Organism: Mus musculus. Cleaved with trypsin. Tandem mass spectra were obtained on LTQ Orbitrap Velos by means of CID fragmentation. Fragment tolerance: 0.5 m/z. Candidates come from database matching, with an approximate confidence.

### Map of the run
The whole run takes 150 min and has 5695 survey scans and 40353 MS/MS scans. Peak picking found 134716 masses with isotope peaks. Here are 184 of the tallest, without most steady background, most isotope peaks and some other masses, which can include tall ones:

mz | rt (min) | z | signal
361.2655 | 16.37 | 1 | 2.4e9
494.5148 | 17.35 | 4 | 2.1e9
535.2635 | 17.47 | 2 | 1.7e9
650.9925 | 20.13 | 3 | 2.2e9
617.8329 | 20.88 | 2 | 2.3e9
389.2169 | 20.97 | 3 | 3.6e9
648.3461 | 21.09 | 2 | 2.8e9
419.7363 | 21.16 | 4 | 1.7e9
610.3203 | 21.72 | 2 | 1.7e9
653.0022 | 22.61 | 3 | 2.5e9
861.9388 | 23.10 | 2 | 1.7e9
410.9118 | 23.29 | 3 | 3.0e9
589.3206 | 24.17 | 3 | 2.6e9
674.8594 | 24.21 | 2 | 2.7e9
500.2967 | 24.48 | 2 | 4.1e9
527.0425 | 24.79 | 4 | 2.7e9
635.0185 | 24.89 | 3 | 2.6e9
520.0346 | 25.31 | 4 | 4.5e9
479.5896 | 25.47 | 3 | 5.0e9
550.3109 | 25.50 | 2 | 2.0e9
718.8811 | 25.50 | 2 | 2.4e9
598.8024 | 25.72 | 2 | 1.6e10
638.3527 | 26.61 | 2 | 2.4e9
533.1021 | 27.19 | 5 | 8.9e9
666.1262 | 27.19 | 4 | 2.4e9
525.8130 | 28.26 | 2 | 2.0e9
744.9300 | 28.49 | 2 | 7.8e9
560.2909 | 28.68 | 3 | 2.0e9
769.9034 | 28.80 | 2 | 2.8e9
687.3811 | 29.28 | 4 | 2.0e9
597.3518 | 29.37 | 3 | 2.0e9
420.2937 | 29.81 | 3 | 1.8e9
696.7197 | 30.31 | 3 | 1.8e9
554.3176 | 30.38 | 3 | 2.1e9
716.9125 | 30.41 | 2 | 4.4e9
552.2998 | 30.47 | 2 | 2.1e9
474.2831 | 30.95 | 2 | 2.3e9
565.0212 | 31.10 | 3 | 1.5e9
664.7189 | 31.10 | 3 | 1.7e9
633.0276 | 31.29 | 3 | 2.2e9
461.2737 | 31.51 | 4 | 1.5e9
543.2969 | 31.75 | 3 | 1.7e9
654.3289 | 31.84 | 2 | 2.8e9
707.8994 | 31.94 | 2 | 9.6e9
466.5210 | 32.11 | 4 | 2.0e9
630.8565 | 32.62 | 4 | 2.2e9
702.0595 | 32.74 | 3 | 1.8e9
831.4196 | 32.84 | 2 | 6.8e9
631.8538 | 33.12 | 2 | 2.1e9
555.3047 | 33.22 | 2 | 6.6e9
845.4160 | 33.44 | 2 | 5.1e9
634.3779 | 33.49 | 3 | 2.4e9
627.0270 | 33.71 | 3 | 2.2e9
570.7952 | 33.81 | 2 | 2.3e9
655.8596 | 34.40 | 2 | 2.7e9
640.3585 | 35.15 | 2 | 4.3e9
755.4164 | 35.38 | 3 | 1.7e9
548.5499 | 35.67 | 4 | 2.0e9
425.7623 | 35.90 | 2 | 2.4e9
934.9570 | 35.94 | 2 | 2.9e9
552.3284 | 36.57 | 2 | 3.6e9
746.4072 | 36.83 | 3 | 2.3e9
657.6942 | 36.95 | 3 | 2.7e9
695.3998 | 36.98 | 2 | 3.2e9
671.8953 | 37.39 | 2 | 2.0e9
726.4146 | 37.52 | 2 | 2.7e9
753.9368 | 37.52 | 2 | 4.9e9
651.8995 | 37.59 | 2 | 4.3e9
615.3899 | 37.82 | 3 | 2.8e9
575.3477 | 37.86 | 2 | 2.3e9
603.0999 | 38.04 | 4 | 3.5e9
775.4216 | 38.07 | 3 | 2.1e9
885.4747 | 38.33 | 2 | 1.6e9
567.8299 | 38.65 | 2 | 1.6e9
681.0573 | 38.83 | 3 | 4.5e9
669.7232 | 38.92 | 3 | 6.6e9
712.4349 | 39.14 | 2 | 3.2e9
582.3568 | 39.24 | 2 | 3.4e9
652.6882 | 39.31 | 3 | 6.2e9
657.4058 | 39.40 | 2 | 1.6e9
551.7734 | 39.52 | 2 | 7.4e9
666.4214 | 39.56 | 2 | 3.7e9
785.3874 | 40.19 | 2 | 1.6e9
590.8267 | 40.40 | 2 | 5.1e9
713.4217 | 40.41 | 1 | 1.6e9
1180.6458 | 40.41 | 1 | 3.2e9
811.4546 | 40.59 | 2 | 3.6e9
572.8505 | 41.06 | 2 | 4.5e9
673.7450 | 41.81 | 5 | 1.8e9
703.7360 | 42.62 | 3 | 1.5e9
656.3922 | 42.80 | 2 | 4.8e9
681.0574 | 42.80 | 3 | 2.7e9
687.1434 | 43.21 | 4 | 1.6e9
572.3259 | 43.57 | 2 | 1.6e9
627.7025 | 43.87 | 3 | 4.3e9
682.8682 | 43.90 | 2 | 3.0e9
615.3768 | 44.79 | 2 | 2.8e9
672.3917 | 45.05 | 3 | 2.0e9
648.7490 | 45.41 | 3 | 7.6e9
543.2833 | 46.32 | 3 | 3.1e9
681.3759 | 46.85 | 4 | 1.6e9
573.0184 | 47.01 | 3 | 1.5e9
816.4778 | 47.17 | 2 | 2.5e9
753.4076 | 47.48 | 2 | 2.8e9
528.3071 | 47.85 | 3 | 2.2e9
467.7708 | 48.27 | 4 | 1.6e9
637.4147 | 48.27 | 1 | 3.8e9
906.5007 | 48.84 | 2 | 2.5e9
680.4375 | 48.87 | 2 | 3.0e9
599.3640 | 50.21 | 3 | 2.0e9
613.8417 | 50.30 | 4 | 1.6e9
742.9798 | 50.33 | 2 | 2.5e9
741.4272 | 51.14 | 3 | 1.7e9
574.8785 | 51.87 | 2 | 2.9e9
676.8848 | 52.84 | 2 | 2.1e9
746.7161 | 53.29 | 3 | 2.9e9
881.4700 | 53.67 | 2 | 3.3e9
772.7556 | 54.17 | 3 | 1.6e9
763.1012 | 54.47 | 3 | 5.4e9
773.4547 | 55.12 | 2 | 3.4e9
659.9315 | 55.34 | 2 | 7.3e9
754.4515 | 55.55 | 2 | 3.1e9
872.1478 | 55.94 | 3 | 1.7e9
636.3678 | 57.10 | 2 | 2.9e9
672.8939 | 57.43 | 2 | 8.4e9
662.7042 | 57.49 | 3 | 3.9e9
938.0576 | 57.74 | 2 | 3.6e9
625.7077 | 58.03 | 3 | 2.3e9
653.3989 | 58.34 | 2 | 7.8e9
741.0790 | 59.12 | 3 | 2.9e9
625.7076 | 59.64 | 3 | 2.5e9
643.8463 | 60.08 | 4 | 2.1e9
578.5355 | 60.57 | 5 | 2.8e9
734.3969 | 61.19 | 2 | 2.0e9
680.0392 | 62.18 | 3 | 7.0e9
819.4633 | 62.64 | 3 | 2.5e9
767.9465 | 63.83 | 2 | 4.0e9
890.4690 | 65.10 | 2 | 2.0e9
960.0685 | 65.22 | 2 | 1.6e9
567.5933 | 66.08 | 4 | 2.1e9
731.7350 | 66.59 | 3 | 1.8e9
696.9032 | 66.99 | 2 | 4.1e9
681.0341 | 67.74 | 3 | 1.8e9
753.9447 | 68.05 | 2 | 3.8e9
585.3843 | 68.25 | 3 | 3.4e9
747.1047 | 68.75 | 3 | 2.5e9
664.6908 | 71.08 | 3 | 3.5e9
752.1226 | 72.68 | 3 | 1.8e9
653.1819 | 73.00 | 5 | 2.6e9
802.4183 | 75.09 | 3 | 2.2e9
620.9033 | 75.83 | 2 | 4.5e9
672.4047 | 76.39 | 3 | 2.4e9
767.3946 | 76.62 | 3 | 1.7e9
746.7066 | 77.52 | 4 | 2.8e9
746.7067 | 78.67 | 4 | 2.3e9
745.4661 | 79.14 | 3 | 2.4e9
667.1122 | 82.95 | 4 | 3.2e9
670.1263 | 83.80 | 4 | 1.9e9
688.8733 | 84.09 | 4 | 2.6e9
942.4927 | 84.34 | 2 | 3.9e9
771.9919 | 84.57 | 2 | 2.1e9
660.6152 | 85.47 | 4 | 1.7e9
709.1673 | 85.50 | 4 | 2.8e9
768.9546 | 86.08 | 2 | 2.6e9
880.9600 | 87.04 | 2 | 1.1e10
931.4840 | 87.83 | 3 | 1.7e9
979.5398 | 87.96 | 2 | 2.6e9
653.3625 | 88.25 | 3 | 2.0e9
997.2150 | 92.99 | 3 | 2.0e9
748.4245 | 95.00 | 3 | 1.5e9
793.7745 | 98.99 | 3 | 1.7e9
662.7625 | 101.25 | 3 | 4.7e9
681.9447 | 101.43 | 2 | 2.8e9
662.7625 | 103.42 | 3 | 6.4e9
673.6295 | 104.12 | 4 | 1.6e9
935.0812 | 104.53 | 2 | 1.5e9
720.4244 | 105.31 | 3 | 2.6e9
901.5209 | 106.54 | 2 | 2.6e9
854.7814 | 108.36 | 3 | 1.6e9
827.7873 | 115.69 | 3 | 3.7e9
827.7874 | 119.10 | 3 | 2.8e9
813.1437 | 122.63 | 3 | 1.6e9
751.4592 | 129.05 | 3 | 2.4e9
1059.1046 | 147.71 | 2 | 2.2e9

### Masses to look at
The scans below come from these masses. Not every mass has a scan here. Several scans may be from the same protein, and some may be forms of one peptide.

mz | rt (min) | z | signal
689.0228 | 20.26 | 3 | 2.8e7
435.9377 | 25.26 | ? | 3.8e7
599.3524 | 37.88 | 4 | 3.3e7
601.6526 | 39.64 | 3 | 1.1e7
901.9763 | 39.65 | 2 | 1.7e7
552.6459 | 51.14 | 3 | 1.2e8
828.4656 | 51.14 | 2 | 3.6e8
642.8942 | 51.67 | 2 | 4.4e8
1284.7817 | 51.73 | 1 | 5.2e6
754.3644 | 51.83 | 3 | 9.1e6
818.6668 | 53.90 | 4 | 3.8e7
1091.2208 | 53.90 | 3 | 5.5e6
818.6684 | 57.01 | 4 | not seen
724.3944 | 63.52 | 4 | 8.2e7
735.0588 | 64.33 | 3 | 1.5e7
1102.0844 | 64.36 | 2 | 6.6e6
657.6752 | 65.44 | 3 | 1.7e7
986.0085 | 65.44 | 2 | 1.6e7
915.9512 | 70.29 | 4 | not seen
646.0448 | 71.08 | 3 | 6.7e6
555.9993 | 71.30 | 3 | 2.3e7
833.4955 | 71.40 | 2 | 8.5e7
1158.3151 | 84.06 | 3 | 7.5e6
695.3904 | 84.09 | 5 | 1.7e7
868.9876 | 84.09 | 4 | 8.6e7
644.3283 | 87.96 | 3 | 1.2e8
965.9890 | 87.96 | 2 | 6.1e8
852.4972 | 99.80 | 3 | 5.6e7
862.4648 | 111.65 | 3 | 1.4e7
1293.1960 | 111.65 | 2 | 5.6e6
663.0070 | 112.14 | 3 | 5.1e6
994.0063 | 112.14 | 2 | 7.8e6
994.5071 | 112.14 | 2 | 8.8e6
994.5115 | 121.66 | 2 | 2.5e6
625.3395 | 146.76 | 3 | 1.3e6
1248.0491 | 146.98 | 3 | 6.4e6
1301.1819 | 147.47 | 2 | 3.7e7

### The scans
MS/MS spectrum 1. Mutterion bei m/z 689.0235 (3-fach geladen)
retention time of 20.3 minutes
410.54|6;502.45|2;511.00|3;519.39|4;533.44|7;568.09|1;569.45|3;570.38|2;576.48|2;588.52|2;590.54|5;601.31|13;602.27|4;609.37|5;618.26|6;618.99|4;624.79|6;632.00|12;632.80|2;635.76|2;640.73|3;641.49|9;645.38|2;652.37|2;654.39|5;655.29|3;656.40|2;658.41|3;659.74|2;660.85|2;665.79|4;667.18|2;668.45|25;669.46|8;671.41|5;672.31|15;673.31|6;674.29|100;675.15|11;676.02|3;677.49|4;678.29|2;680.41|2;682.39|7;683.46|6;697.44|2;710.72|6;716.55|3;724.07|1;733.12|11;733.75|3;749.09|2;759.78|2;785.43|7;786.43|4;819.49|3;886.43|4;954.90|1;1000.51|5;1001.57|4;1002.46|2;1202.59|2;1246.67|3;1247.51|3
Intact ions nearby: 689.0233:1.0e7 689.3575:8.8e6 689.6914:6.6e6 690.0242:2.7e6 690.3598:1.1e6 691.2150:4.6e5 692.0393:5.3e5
Shortlist: no confident match

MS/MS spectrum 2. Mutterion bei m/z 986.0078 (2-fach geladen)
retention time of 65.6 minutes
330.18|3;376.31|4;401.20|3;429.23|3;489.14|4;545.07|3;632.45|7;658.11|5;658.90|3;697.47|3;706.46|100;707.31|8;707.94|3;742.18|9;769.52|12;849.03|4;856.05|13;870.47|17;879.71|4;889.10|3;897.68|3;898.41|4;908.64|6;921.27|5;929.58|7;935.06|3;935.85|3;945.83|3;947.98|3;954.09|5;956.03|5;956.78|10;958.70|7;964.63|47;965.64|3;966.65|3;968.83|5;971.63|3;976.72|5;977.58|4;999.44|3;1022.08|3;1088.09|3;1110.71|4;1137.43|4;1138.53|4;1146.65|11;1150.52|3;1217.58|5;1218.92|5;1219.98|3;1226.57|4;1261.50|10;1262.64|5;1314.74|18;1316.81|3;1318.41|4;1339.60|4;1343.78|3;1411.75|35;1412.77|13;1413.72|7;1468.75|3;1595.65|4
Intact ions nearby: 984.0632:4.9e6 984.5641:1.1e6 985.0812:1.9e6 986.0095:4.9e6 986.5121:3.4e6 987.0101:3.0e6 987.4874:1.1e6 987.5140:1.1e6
Shortlist:
  (+42.01)-AFC(+125.05)APPAYLTHQQK(+229.16) | 99%
Protein: NADH dehydrogenase [ubiquinone] 1 beta subcomplex subunit 9 (Ndufb9, Q9CQJ8)
Ion assignments: 376.31 -> y1, 489.14 -> b3, 632.45 -> y3, 706.46 -> y10++, 742.18 -> y11++, 769.52 -> y4, 856.05 -> y12++, 870.47 -> y5, 929.58 -> y13++, 966.65 -> y6-NH3, 1146.65 -> y7, 1314.74 -> y9, 1339.60 -> b11, 1411.75 -> y10, 1412.77 -> y10 iso1, 1595.65 -> b13

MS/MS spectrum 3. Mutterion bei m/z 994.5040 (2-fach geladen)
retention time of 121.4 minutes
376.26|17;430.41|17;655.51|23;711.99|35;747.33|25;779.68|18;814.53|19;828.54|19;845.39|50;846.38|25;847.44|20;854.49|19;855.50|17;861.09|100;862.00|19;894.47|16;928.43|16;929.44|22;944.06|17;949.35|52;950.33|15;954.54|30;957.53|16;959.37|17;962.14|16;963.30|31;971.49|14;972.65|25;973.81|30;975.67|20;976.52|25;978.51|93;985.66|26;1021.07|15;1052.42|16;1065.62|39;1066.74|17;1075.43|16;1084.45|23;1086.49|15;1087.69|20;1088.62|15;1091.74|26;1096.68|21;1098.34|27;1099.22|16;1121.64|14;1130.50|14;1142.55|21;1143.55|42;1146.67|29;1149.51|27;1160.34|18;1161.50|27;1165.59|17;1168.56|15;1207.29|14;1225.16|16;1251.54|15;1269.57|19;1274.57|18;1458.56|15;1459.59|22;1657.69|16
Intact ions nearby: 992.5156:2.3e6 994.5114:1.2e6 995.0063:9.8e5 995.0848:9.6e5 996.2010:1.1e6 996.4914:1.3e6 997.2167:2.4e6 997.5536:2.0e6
Shortlist:
  (+229.16)-TVVGQ(+0.98)ITVDMMYGGMR | 45%
Protein: Citrate synthase, mitochondrial (Cs, Q9CZU6), if the peptide is right
Ion assignments: 430.41 -> b2, 828.54 -> b6, 845.39 -> y7, 846.38 -> y7 iso1, 929.44 -> b7, 985.66 -> parent-H2O++, 1143.55 -> b9, 1160.34 -> y10, 1274.57 -> b10, 1459.59 -> y13, 1657.69 -> y15

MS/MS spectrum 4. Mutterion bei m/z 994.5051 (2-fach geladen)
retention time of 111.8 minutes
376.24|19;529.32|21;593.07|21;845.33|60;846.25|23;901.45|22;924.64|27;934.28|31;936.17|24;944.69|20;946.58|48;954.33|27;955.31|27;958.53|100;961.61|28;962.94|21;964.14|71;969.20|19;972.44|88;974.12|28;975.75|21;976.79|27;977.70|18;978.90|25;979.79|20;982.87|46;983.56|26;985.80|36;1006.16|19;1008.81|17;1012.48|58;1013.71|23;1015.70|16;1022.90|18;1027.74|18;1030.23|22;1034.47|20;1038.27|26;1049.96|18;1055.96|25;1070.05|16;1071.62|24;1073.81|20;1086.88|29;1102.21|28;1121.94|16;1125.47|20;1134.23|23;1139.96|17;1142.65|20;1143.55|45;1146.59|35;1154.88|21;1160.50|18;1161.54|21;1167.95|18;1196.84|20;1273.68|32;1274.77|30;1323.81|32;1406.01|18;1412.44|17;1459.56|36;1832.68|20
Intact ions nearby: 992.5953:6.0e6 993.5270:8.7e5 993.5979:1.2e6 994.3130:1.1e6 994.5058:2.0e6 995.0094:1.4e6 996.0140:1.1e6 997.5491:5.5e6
Shortlist:
  (+229.16)-TVVGQ(+0.98)ITVDMMYGGMR | 35%
Protein: Citrate synthase, mitochondrial (Cs, Q9CZU6), if the peptide is right
Ion assignments: 529.32 -> b3, 845.33 -> y7, 846.25 -> y7 iso1, 901.45 -> a7, 985.80 -> parent-H2O++, 1143.55 -> b9, 1160.50 -> y10, 1273.68 -> y11, 1459.56 -> y13

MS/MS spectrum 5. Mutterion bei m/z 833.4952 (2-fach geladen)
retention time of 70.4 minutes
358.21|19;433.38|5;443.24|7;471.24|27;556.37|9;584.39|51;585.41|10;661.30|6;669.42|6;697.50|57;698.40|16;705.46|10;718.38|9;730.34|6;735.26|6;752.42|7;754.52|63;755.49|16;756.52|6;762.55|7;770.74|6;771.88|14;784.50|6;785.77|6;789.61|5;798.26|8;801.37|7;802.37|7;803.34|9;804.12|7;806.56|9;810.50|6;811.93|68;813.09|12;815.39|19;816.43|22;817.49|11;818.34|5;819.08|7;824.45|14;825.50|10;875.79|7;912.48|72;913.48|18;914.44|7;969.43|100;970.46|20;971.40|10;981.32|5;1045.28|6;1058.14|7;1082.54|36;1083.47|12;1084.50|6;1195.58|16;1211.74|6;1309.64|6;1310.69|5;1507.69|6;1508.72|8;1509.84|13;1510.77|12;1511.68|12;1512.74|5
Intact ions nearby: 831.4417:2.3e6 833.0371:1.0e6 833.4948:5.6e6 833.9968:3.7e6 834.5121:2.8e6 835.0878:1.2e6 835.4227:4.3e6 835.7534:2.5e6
Shortlist:
  (+229.16)-GALLLGPPGC(+125.05)GK(+229.16) | 99%
Protein: Mitochondrial inner membrane m-AAA protease component paraplegin (Spg7, Q3ULF4)
Ion assignments: 358.21 -> b2, 433.38 -> y2, 443.24 -> a3, 471.24 -> b3, 556.37 -> a4, 584.39 -> b4, 585.41 -> b4 iso1, 661.30 -> y3, 669.42 -> a5, 697.50 -> b5, 698.40 -> b5 iso1, 718.38 -> y4, 754.52 -> b6, 755.49 -> b6 iso1, 815.39 -> y5, 824.45 -> parent-H2O++, 912.48 -> y6, 913.48 -> y6 iso1, 969.43 -> y7, 970.46 -> y7 iso1, 1082.54 -> y8, 1083.47 -> y8 iso1, 1195.58 -> y9

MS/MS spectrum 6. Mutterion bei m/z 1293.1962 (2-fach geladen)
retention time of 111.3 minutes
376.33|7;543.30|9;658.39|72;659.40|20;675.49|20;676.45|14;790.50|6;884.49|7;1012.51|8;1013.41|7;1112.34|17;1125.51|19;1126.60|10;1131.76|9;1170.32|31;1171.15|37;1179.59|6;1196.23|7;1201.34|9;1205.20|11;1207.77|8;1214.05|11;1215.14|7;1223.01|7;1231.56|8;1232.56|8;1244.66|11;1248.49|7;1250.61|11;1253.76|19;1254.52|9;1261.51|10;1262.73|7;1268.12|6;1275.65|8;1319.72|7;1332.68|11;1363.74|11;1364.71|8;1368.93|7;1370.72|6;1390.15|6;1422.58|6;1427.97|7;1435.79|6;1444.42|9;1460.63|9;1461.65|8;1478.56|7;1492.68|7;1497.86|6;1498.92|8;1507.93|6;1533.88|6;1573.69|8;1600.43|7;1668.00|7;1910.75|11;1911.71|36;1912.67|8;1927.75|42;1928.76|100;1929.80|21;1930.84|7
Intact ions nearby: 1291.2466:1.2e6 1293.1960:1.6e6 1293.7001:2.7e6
Shortlist:
  (+229.16)-VITDPEQLQTC(+125.05)NVDWLK(+229.16) | 99%
Protein: D-2-hydroxyglutarate dehydrogenase, mitochondrial (D2hgdh, Q8CIM3)
Ion assignments: 376.33 -> y1, 543.30 -> b3, 658.39 -> b4, 659.40 -> b4 iso1, 675.49 -> y3, 790.50 -> y4, 884.49 -> b6, 1012.51 -> b7, 1013.41 -> b7 iso1, 1125.51 -> b8, 1126.60 -> b8 iso1, 1231.56 -> y7, 1232.56 -> y7 iso1, 1253.76 -> b9, 1332.68 -> y8, 1460.63 -> y9, 1461.65 -> y9 iso1, 1573.69 -> y10, 1910.75 -> b14, 1927.75 -> y13

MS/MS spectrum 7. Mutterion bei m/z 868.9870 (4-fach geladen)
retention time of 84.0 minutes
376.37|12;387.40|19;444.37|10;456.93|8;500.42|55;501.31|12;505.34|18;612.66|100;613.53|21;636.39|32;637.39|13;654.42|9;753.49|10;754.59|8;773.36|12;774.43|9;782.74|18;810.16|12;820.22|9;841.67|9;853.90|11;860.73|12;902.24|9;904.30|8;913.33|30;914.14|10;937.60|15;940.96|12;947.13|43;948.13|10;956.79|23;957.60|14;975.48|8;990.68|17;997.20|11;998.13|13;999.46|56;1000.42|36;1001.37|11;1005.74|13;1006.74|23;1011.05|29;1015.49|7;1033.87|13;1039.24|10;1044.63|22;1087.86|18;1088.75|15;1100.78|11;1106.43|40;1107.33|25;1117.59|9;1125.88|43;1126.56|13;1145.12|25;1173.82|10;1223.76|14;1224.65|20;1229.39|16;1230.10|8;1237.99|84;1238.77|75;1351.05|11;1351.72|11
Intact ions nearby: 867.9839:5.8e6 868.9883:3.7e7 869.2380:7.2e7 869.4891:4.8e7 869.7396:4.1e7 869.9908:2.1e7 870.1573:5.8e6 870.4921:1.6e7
Shortlist:
  (+229.16)-LTPLVLK(+229.16)PFGNSVSVYNGEPEHMEK(+229.16) | 99%
Protein: Delta(14)-sterol reductase LBR (Lbr, Q3U9G9)
Ion assignments: 376.37 -> y1, 387.40 -> y4++, 444.37 -> b2, 500.42 -> y6++, 505.34 -> y2, 612.66 -> b7++ or y14+++, 636.39 -> y3, 637.39 -> y3 iso1, 654.42 -> b4, 753.49 -> b5, 773.36 -> y4, 820.22 -> b11++, 904.30 -> b13-H2O++, 913.33 -> b13++, 956.79 -> b14++, 997.20 -> b15-H2O++, 999.46 -> y6, 1000.42 -> y6 iso1, 1087.86 -> b16++, 1125.88 -> y18++, 1145.12 -> b17++, 1223.76 -> b7, 1237.99 -> b19++, 1351.05 -> b21++

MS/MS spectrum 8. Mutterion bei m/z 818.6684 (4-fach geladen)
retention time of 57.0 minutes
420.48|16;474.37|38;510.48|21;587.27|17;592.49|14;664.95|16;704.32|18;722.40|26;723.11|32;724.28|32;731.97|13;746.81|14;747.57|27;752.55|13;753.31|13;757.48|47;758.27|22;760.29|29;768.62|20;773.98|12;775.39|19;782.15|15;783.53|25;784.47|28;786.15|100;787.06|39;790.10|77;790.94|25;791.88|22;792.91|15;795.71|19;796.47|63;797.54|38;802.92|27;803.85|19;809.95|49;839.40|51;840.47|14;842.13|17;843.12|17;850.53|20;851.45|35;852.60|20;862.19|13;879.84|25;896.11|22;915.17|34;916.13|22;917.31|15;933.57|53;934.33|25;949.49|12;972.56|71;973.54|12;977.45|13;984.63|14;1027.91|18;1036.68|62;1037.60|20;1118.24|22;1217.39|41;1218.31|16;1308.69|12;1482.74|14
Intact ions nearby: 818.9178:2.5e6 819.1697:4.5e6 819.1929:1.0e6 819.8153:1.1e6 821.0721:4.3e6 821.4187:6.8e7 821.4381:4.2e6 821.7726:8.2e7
Shortlist:
  (+229.16)-EDIHDPTYQDEEGPPPK(+229.16)LEYVWR | 99%
Protein: Acyl-CoA desaturase 1 (Scd1, P13516)
Ion assignments: 420.48 -> b5++, 474.37 -> b2, 587.27 -> b3, 664.95 -> b9++, 722.40 -> b10++, 724.28 -> b4, 752.55 -> y5, 757.48 -> y10++, 786.15 -> y11++, 839.40 -> b5, 840.47 -> b5 iso1, 850.53 -> y12++, 851.45 -> b12++, 879.84 -> b13++, 896.11 -> y20+++, 915.17 -> y13++, 933.57 -> y21+++, 972.56 -> y14++, 1036.68 -> y15++, 1118.24 -> y16++, 1217.39 -> y18++

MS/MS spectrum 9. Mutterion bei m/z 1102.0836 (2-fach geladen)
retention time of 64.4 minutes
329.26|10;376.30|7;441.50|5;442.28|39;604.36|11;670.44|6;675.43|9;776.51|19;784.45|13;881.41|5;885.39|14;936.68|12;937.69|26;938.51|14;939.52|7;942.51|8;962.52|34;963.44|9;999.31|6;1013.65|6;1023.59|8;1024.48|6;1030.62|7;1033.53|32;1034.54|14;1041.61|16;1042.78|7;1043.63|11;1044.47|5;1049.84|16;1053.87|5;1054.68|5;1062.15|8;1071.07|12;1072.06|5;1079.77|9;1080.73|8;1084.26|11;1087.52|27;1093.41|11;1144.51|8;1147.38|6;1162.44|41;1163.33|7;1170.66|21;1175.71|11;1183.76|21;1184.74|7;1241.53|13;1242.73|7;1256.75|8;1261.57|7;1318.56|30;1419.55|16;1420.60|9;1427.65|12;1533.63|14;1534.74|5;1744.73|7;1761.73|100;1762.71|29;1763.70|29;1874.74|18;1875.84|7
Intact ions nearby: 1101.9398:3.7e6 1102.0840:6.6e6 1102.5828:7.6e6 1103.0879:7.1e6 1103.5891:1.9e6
Shortlist:
  (+229.16)-VLPMNTGVEAGETAC(+125.05)K(+229.16) | 99%
Protein: Ornithine aminotransferase, mitochondrial (Oat, P29758)
Ion assignments: 329.26 -> b1, 376.30 -> y1, 442.28 -> b2, 604.36 -> y2, 670.44 -> b4, 675.43 -> y3, 776.51 -> y4, 784.45 -> b5, 881.41 -> y14++, 885.39 -> b6, 942.51 -> b7, 962.52 -> y6, 963.44 -> y6 iso1, 1013.65 -> a8, 1023.59 -> b8-H2O, 1033.53 -> y7, 1034.54 -> y7 iso1, 1041.61 -> b8, 1042.78 -> b8 iso1, 1144.51 -> y8-H2O, 1162.44 -> y8, 1163.33 -> y8 iso1, 1170.66 -> b9, 1241.53 -> b10, 1242.73 -> b10 iso1, 1261.57 -> y9, 1318.56 -> y10, 1419.55 -> y11, 1420.60 -> y11 iso1, 1427.65 -> b12, 1533.63 -> y12, 1534.74 -> y12 iso1, 1744.73 -> y14-NH3, 1761.73 -> y14, 1762.71 -> y14 iso1, 1874.74 -> y15, 1875.84 -> y15 iso1

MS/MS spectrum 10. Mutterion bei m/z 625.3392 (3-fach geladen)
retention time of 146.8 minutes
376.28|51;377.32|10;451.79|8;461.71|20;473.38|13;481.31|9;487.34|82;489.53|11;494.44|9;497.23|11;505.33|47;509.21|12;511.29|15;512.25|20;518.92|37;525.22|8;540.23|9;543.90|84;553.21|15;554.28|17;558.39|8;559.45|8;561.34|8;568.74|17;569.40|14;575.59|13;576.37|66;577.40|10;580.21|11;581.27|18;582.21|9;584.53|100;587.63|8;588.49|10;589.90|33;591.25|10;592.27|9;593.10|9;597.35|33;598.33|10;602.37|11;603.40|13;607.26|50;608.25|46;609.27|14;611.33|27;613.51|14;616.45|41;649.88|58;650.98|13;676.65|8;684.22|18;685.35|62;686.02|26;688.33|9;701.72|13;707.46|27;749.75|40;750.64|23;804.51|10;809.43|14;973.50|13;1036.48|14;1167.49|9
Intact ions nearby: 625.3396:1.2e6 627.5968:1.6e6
Shortlist:
  (+229.16)-VFDAFLNMMAEK(+229.16) | 99%
Protein: Phosphatidylinositol 4-kinase alpha (Pi4ka, E9Q3L2)
Ion assignments: 376.28 -> y1, 377.32 -> y1 iso1, 461.71 -> b6++, 505.33 -> y2, 518.92 -> b7++, 558.39 -> y3-H2O, 576.37 -> y3, 577.40 -> y3 iso1, 584.53 -> b8++, 591.25 -> b3, 607.26 -> y8++, 649.88 -> b9++, 685.35 -> b10++, 707.46 -> y4, 749.75 -> b11++, 809.43 -> b5, 1036.48 -> b7, 1167.49 -> b8

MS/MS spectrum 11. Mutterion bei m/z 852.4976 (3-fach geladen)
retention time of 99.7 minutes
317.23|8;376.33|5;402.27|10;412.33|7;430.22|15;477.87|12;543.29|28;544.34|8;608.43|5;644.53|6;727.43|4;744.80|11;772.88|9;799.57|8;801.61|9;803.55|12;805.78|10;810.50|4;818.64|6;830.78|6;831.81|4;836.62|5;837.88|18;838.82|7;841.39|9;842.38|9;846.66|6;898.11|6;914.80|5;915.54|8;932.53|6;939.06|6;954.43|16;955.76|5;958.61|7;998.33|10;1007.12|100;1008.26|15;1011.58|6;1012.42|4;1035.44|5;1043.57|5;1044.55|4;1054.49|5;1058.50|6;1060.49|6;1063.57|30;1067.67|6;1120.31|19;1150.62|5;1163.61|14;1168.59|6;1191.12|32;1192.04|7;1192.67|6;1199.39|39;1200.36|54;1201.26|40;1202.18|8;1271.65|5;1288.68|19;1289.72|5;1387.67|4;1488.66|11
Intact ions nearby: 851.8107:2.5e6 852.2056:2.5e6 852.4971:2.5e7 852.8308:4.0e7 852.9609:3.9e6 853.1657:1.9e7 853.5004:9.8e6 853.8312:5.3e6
Shortlist:
  (+229.16)-SILPSNLLTVC(+125.05)QEGTLK(+229.16)R | 99%
Protein: Phosphatidylinositol 4-kinase alpha (Pi4ka, E9Q3L2)
Ion assignments: 317.23 -> b1, 402.27 -> a2 or y5++, 430.22 -> b2, 477.87 -> b7++, 543.29 -> b3, 544.34 -> b3 iso1, 727.43 -> b5, 744.80 -> y10++, 801.61 -> y11++, 803.55 -> y5, 841.39 -> b6, 846.66 -> parent-H2O+++, 932.53 -> y6, 954.43 -> b7, 958.61 -> y14++, 998.33 -> y15-H2O++ or y15-NH3++, 1007.12 -> y15++, 1043.57 -> y7-NH3, 1054.49 -> y16-H2O++, 1060.49 -> y7, 1063.57 -> y16++, 1067.67 -> b8, 1120.31 -> y17++, 1150.62 -> b9-H2O, 1168.59 -> b9, 1191.12 -> b17++, 1271.65 -> y8-NH3, 1288.68 -> y8, 1289.72 -> y8 iso1, 1387.67 -> y9, 1488.66 -> y10

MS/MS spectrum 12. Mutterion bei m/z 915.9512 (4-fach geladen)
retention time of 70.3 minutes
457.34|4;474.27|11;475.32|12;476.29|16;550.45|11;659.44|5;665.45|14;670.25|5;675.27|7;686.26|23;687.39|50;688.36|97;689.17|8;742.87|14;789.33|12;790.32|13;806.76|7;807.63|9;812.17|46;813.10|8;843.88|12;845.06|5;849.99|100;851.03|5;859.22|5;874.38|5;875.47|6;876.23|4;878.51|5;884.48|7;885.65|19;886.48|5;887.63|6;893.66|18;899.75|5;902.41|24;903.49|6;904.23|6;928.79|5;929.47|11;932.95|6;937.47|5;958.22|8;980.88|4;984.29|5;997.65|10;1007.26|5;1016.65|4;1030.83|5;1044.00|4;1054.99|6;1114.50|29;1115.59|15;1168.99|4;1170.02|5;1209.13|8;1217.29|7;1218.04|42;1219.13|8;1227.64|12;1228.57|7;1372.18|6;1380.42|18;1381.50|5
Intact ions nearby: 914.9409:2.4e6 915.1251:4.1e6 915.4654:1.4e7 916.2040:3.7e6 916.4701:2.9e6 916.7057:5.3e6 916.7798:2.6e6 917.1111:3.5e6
Shortlist:
  (+229.16)-SASAENIPDLPC(+125.05)DHSGVEGAAGELC(+125.05)PERK(+229.16) | 99%
Protein: Biotin--protein ligase (Hlcs, Q920N2)
Ion assignments: 475.32 -> b3, 550.45 -> y6++, 665.45 -> y16+++, 675.27 -> b5, 742.87 -> y11++, 789.33 -> b6, 807.63 -> y12++, 812.17 -> y19+++, 849.99 -> y20+++, 884.48 -> b7-H2O, 885.65 -> y14++, 902.41 -> b7, 903.49 -> b7 iso1, 929.47 -> y15++, 958.22 -> y23+++, 997.65 -> y16++, 1054.99 -> y17++, 1114.50 -> b9, 1115.59 -> b9 iso1, 1168.99 -> y18++, 1218.04 -> y19++, 1227.64 -> b10, 1380.42 -> y22++

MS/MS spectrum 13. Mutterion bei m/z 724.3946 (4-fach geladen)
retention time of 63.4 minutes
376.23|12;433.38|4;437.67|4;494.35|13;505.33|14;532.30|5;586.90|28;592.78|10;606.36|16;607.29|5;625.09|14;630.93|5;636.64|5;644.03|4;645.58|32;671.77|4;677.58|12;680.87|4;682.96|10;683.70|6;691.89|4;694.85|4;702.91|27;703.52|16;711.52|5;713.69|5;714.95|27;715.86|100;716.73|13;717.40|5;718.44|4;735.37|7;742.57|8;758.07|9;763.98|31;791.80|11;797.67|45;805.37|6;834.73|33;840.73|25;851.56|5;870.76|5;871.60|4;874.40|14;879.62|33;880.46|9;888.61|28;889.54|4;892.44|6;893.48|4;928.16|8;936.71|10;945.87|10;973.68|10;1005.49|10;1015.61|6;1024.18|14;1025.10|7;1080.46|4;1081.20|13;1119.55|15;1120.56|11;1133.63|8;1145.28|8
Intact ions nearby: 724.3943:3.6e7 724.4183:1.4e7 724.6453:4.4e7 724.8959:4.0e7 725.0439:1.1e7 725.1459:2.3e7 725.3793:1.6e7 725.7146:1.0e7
Shortlist:
  (+229.16)-AC(+125.05)YLSINPQK(+229.16)DETLETEK(+229.16) | 99%
Protein: Alpha-centractin (Actr1a, P61164)
Ion assignments: 376.23 -> y1, 505.33 -> y2, 592.78 -> y11+++, 606.36 -> y3, 607.29 -> y3 iso1, 717.40 -> y4-H2O, 735.37 -> y4, 805.37 -> b4, 851.56 -> b10++, 874.40 -> b5-H2O, 879.62 -> y11-H2O++, 888.61 -> y11++, 892.44 -> b5, 893.48 -> b5 iso1, 936.71 -> y12-H2O++, 945.87 -> y12++, 973.68 -> b12++, 1005.49 -> b6, 1024.18 -> b13++, 1119.55 -> b7, 1120.56 -> b7 iso1, 1145.28 -> b15++

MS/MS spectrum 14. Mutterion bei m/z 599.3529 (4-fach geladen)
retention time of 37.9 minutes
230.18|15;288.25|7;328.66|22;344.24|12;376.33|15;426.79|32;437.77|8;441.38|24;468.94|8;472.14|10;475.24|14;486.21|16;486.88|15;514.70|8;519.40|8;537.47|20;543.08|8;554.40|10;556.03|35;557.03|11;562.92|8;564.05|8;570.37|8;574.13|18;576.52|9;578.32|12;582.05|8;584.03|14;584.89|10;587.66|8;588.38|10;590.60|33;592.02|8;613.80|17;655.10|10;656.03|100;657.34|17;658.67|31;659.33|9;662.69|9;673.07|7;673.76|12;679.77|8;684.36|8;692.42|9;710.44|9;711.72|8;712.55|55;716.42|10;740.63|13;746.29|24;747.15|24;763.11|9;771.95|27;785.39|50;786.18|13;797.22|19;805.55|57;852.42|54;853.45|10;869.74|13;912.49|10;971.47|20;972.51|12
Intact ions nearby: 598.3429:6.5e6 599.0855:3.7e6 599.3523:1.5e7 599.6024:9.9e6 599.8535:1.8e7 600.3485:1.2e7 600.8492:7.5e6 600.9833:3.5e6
Shortlist: no reliable match

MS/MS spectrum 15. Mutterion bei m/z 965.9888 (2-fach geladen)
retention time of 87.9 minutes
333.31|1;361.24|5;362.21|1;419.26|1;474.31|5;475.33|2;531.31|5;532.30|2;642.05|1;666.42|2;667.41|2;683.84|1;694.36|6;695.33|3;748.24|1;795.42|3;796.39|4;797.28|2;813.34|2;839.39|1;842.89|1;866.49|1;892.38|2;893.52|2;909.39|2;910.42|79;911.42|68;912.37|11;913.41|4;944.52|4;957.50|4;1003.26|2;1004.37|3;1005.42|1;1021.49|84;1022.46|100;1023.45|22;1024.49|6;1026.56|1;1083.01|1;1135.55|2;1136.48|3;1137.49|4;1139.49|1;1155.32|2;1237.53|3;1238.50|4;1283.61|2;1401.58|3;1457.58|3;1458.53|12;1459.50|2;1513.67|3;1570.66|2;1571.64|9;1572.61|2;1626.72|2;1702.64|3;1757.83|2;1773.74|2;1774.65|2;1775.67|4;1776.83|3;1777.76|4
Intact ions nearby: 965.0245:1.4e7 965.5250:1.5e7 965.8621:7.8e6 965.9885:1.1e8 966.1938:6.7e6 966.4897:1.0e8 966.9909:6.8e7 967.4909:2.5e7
Shortlist:
  (+229.16)-MLGYTDPQFTELMR | 99%
Protein: Citrate synthase, mitochondrial (Cs, Q9CZU6)
Ion assignments: 361.24 -> b1, 362.21 -> b1 iso1, 419.26 -> y3, 474.31 -> b2, 531.31 -> b3, 532.30 -> b3 iso1, 666.42 -> a4, 694.36 -> b4, 695.33 -> b4 iso1, 795.42 -> b5, 796.39 -> y6, 797.28 -> y6 iso1, 892.38 -> b6-H2O, 910.42 -> b6, 1021.49 -> y8, 1135.55 -> b8, 1136.48 -> y9, 1237.53 -> y10, 1457.58 -> y12

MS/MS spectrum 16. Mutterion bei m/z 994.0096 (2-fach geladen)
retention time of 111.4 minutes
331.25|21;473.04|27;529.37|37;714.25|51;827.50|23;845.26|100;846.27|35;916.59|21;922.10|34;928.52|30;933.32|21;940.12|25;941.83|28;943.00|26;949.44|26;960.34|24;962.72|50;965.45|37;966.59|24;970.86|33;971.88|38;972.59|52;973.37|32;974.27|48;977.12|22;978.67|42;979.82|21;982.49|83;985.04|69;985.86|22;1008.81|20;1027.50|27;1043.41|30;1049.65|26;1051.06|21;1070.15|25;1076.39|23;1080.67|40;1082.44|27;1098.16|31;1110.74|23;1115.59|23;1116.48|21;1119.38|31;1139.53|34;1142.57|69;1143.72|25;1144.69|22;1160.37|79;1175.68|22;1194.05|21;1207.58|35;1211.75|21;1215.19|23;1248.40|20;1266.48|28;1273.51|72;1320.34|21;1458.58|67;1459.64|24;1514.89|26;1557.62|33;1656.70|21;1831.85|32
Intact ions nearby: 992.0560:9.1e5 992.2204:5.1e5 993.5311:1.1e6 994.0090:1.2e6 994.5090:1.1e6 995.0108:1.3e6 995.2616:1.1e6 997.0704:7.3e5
Shortlist:
  (+229.16)-TVVGQITVDMMYGGMR | 99%
Protein: Citrate synthase, mitochondrial (Cs, Q9CZU6)
Ion assignments: 331.25 -> b1, 529.37 -> b3, 714.25 -> y6, 827.50 -> b6, 845.26 -> y7, 846.27 -> y7 iso1, 928.52 -> b7, 960.34 -> y8, 985.04 -> parent-H2O++, 1027.50 -> b8, 1142.57 -> b9, 1143.72 -> b9 iso1, 1160.37 -> y10, 1273.51 -> y11, 1458.58 -> y13, 1459.64 -> y13 iso1, 1557.62 -> y14, 1656.70 -> y15

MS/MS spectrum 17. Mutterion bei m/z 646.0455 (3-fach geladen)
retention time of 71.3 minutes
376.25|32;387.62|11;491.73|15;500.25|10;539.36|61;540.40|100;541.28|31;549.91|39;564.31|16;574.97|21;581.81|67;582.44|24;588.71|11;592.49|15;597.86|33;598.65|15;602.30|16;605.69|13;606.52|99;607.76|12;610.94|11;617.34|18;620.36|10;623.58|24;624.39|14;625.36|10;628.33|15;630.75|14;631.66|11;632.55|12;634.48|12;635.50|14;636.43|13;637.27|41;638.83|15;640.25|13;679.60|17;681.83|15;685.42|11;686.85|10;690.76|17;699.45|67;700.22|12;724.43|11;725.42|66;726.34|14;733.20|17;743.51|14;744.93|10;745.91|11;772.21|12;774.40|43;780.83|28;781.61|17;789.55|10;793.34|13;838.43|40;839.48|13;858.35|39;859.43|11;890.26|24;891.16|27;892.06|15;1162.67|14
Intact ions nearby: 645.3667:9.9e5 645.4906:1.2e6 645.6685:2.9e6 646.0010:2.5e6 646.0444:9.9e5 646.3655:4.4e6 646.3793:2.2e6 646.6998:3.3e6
Shortlist:
  (+229.16)-NGYPIPQVLWYK(+229.16) | 99%
Protein: Cell surface glycoprotein MUC18 (Mcam, Q8R2Y2)
Ion assignments: 376.25 -> y1, 500.25 -> b7++, 539.36 -> y2, 549.91 -> b8++, 564.31 -> b3, 581.81 -> y7++, 606.52 -> b9++, 638.83 -> y8++, 640.25 -> parent-H2O+++, 686.85 -> y9++, 699.45 -> b10++, 725.42 -> y3, 726.34 -> y3 iso1, 774.40 -> b5, 780.83 -> b11++, 838.43 -> y4, 839.48 -> y4 iso1, 1162.67 -> y7

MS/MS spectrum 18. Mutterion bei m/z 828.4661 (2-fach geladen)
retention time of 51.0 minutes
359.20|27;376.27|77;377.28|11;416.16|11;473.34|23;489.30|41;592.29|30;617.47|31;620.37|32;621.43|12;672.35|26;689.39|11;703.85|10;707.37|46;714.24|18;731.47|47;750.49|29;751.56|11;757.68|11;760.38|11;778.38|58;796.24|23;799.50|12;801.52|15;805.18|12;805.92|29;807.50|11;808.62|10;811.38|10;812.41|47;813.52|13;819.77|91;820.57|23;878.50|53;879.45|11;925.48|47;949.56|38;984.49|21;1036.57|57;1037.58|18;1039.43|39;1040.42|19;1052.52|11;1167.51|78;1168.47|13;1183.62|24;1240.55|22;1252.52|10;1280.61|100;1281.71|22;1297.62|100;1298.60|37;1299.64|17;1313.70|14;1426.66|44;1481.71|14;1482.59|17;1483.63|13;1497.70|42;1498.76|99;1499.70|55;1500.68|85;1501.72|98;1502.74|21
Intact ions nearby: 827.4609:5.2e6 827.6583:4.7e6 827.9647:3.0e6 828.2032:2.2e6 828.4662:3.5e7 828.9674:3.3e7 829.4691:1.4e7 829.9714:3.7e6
Shortlist:
  (+229.16)-EGGFSAFNQLK(+229.16) | 99%
Protein: Mitochondrial inner membrane m-AAA protease component paraplegin (Spg7, Q3ULF4)
Ion assignments: 359.20 -> b1, 376.27 -> y1, 377.28 -> y1 iso1, 416.16 -> b2, 473.34 -> b3, 489.30 -> y2, 592.29 -> y8++ or a4, 617.47 -> y3, 620.37 -> b4, 621.43 -> b4 iso1, 689.39 -> b5-H2O, 707.37 -> b5, 731.47 -> y4, 760.38 -> b6-H2O, 778.38 -> b6, 819.77 -> parent-H2O++, 878.50 -> y5, 879.45 -> y5 iso1, 925.48 -> b7, 949.56 -> y6, 1036.57 -> y7, 1037.58 -> y7 iso1, 1039.43 -> b8, 1040.42 -> b8 iso1, 1167.51 -> b9, 1168.47 -> b9 iso1, 1183.62 -> y8, 1240.55 -> y9, 1280.61 -> b10, 1281.71 -> b10 iso1, 1297.62 -> y10, 1298.60 -> y10 iso1

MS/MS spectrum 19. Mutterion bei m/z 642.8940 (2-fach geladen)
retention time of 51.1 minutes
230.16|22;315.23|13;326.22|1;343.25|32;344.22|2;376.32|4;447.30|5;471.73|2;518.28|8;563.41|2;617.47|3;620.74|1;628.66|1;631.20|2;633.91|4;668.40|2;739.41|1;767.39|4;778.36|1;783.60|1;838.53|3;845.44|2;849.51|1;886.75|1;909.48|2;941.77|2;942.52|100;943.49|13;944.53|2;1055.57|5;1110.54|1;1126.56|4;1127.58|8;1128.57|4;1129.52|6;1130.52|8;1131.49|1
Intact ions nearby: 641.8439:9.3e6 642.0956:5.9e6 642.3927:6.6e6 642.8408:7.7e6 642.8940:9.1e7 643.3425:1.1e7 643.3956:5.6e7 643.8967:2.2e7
Shortlist:
  (+229.16)-LPC(+125.05)VAAK(+229.16) | 99%
Protein: Citrate synthase, mitochondrial (Cs, Q9CZU6)
Ion assignments: 315.23 -> a1, 343.25 -> b1, 376.32 -> y1, 447.30 -> y2, 471.73 -> y6++, 518.28 -> y3, 617.47 -> y4, 633.91 -> parent-H2O++, 767.39 -> b4, 838.53 -> b5, 845.44 -> y5, 909.48 -> b6, 942.52 -> y6, 943.49 -> y6 iso1

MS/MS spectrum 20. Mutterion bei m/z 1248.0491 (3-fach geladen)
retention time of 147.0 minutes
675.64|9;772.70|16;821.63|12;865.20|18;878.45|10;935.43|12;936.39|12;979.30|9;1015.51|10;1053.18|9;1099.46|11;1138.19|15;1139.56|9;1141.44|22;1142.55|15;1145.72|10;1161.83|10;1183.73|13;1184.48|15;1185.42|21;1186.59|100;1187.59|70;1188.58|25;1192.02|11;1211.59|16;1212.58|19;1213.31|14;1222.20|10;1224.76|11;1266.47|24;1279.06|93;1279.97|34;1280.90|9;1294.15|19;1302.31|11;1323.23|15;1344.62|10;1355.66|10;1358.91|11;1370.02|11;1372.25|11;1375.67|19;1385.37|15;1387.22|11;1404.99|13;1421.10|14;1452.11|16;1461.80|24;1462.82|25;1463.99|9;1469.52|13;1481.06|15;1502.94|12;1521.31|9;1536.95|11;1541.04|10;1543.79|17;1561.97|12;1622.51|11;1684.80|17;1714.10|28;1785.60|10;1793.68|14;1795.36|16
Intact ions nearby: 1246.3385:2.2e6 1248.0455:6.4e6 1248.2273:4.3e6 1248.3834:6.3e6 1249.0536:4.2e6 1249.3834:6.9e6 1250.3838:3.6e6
Shortlist:
  (+229.16)-SPIFFNYLYSPVEVEALK(+229.16)PNVNVSSLK(+229.16) | 90%
Protein: Myotubularin-related protein 13 (Sbf2, E9PXF8)
Ion assignments: 772.70 -> y10++, 935.43 -> b6, 1141.44 -> y17++, 1184.48 -> y18++, 1186.59 -> y9, 1187.59 -> y9 iso1, 1211.59 -> b8, 1266.47 -> y19++, 1279.06 -> b18++, 1323.23 -> y20++, 1461.80 -> b10 or y22++, 1543.79 -> y10

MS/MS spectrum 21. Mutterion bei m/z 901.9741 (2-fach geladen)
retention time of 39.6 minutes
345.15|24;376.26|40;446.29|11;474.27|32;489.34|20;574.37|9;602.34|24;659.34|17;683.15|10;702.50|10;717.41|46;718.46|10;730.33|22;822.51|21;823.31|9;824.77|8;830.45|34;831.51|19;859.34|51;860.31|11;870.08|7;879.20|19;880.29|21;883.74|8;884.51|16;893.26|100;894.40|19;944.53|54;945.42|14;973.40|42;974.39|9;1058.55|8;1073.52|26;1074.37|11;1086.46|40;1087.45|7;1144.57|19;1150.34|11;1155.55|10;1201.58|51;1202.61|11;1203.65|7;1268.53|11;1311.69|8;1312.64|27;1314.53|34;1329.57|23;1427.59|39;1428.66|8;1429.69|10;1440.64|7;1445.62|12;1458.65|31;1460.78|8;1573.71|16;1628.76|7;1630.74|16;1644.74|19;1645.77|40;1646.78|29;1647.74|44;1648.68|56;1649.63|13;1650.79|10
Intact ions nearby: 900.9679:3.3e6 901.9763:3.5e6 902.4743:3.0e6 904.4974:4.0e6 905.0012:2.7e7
Shortlist:
  (+229.16)-DEQGAENLC(+125.05)IK(+229.16) | 99%
Protein: Phosphatidylinositol 4-kinase alpha (Pi4ka, E9Q3L2)
Ion assignments: 345.15 -> b1, 376.26 -> y1, 446.29 -> a2, 474.27 -> b2, 489.34 -> y2, 574.37 -> a3, 602.34 -> b3, 659.34 -> b4, 717.41 -> y3, 718.46 -> y3 iso1, 730.33 -> b5, 830.45 -> y4, 831.51 -> y4 iso1, 859.34 -> b6, 860.31 -> b6 iso1, 893.26 -> parent-H2O++, 944.53 -> y5, 945.42 -> y5 iso1, 973.40 -> b7, 974.39 -> b7 iso1, 1073.52 -> y6, 1074.37 -> y6 iso1, 1086.46 -> b8, 1087.45 -> b8 iso1, 1144.57 -> y7, 1201.58 -> y8, 1202.61 -> y8 iso1, 1311.69 -> y9-H2O, 1312.64 -> y9-NH3, 1314.53 -> b9, 1329.57 -> y9, 1427.59 -> b10, 1428.66 -> b10 iso1, 1440.64 -> y10-H2O, 1458.65 -> y10

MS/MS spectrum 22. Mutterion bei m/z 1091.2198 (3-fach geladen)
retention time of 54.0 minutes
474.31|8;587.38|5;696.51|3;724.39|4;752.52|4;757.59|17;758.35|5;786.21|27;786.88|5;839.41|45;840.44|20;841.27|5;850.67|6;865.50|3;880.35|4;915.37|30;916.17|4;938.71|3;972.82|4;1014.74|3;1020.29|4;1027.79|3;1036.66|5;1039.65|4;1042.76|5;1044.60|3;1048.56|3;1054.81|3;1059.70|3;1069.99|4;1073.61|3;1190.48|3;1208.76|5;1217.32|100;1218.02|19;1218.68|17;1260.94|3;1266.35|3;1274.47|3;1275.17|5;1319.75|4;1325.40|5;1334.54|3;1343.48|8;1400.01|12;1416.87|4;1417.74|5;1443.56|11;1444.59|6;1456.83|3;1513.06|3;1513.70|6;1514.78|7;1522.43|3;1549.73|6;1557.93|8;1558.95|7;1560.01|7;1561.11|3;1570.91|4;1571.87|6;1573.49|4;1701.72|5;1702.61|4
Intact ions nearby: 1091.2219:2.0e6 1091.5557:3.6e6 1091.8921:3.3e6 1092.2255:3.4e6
Same neutral mass as scan 8, at another charge, but 3 min earlier. Recurring here: scan 8's b5, y5, y10++, y11++, y12++, y13++, y15++ and y18++.
Shortlist:
  (+229.16)-EDIHDPTYQDEEGPPPK(+229.16)LEYVWR | 99%
Protein: Acyl-CoA desaturase 1 (Scd1, P13516)
Ion assignments: 474.31 -> b2, 587.38 -> b3, 724.39 -> b4, 752.52 -> y5, 757.59 -> y10++, 786.21 -> y11++, 786.88 -> b11++, 839.41 -> b5, 840.44 -> b5 iso1, 850.67 -> y12++, 865.50 -> y6, 915.37 -> y13++, 1036.66 -> y15++, 1217.32 -> y18++, 1319.75 -> y8, 1325.40 -> b19++, 1343.48 -> y20++, 1400.01 -> y21++, 1416.87 -> y9, 1443.56 -> b10, 1444.59 -> b10 iso1, 1513.70 -> y10, 1514.78 -> y10 iso1, 1570.91 -> y11, 1701.72 -> b12, 1702.61 -> b12 iso1

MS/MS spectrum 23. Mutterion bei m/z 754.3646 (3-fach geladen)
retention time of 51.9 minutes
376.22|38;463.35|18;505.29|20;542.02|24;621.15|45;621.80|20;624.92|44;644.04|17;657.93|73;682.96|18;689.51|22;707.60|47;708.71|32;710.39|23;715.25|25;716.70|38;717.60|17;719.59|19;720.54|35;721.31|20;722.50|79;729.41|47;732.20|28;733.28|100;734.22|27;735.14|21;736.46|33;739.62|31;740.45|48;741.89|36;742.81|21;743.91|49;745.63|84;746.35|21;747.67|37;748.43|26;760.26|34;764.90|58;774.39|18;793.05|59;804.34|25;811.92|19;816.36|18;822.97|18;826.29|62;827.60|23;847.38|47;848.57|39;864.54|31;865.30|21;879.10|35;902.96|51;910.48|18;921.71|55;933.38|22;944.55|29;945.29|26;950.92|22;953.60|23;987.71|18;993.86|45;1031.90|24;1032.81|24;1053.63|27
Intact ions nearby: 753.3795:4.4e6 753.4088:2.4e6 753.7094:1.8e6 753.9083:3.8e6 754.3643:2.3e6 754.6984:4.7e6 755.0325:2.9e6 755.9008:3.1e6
Shortlist:
  (+229.16)-SLYFDEQESEAC(+125.05)EK(+229.16) | 90%
Protein: Ubiquitin carboxyl-terminal hydrolase 4 (Usp4, P35123)
Ion assignments: 376.22 -> y1, 505.29 -> y2, 621.15 -> b8++, 715.25 -> y3-H2O, 729.41 -> b10++, 733.28 -> y3, 734.22 -> y3 iso1, 740.45 -> b4, 764.90 -> b11++, 804.34 -> y4, 879.10 -> b12++, 933.38 -> y5

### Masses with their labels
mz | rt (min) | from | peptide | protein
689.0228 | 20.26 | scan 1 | no label | -
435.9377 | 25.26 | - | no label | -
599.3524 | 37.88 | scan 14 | no label | -
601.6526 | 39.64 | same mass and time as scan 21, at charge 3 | (+229.16)-DEQGAENLC(+125.05)IK(+229.16) | Pi4ka
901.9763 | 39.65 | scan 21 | (+229.16)-DEQGAENLC(+125.05)IK(+229.16) | Pi4ka
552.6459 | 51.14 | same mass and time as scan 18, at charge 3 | (+229.16)-EGGFSAFNQLK(+229.16) | Spg7
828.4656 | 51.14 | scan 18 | (+229.16)-EGGFSAFNQLK(+229.16) | Spg7
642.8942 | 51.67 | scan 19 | (+229.16)-LPC(+125.05)VAAK(+229.16) | Cs
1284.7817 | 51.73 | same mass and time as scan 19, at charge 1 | (+229.16)-LPC(+125.05)VAAK(+229.16) | Cs
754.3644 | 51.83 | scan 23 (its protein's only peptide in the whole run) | (+229.16)-SLYFDEQESEAC(+125.05)EK(+229.16) | Usp4 (rests on one peptide)
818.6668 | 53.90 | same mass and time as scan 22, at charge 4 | (+229.16)-EDIHDPTYQDEEGPPPK(+229.16)LEYVWR | Scd1
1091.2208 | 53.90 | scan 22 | (+229.16)-EDIHDPTYQDEEGPPPK(+229.16)LEYVWR | Scd1
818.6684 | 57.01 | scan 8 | (+229.16)-EDIHDPTYQDEEGPPPK(+229.16)LEYVWR | Scd1
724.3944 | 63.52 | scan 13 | (+229.16)-AC(+125.05)YLSINPQK(+229.16)DETLETEK(+229.16) | Actr1a
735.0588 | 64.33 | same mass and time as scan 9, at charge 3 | (+229.16)-VLPMNTGVEAGETAC(+125.05)K(+229.16) | Oat
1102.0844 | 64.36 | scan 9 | (+229.16)-VLPMNTGVEAGETAC(+125.05)K(+229.16) | Oat
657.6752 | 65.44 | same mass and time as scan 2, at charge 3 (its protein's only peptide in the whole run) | (+42.01)-AFC(+125.05)APPAYLTHQQK(+229.16) | Ndufb9 (rests on one peptide)
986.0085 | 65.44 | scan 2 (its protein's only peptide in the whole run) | (+42.01)-AFC(+125.05)APPAYLTHQQK(+229.16) | Ndufb9 (rests on one peptide)
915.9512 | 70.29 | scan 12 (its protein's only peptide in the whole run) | (+229.16)-SASAENIPDLPC(+125.05)DHSGVEGAAGELC(+125.05)PERK(+229.16) | Hlcs (rests on one peptide)
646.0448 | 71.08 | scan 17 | (+229.16)-NGYPIPQVLWYK(+229.16) | Mcam
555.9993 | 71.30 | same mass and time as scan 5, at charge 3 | (+229.16)-GALLLGPPGC(+125.05)GK(+229.16) | Spg7
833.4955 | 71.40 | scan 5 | (+229.16)-GALLLGPPGC(+125.05)GK(+229.16) | Spg7
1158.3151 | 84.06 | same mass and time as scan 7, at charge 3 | (+229.16)-LTPLVLK(+229.16)PFGNSVSVYNGEPEHMEK(+229.16) | Lbr
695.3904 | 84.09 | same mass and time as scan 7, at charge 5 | (+229.16)-LTPLVLK(+229.16)PFGNSVSVYNGEPEHMEK(+229.16) | Lbr
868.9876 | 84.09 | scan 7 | (+229.16)-LTPLVLK(+229.16)PFGNSVSVYNGEPEHMEK(+229.16) | Lbr
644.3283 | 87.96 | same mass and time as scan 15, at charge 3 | (+229.16)-MLGYTDPQFTELMR | Cs
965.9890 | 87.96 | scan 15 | (+229.16)-MLGYTDPQFTELMR | Cs
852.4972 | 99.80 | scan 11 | (+229.16)-SILPSNLLTVC(+125.05)QEGTLK(+229.16)R | Pi4ka
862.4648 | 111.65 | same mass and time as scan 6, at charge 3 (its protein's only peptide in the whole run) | (+229.16)-VITDPEQLQTC(+125.05)NVDWLK(+229.16) | D2hgdh (rests on one peptide)
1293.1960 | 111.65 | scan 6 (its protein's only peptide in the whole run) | (+229.16)-VITDPEQLQTC(+125.05)NVDWLK(+229.16) | D2hgdh (rests on one peptide)
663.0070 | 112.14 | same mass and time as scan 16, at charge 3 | (+229.16)-TVVGQITVDMMYGGMR | Cs
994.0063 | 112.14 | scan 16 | (+229.16)-TVVGQITVDMMYGGMR | Cs
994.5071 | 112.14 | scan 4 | (+229.16)-TVVGQ(+0.98)ITVDMMYGGMR (only a guess) | Cs, if the peptide is right
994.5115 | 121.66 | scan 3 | (+229.16)-TVVGQ(+0.98)ITVDMMYGGMR (only a guess) | Cs, if the peptide is right
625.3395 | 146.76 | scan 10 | (+229.16)-VFDAFLNMMAEK(+229.16) | Pi4ka
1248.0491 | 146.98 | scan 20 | (+229.16)-SPIFFNYLYSPVEVEALK(+229.16)PNVNVSSLK(+229.16) | Sbf2
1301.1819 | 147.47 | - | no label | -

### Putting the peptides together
- Scans 5 and 18: 2 peptides of Mitochondrial inner membrane m-AAA protease component paraplegin (Spg7, Q3ULF4). These scans cover residues 281-291 and 344-355 of its 781 residues.
- Scans 10, 11 and 21: 3 peptides of Phosphatidylinositol 4-kinase alpha (Pi4ka, E9Q3L2). These scans cover residues 239-256, 454-464 and 946-957 of its 2105 residues.
- Scans 15, 16 and 19: 3 peptides of Citrate synthase, mitochondrial (Cs, Q9CZU6). These scans cover residues 58-73, 209-215 and 243-256 of its 464 residues. Scans 3 and 4 may belong here too.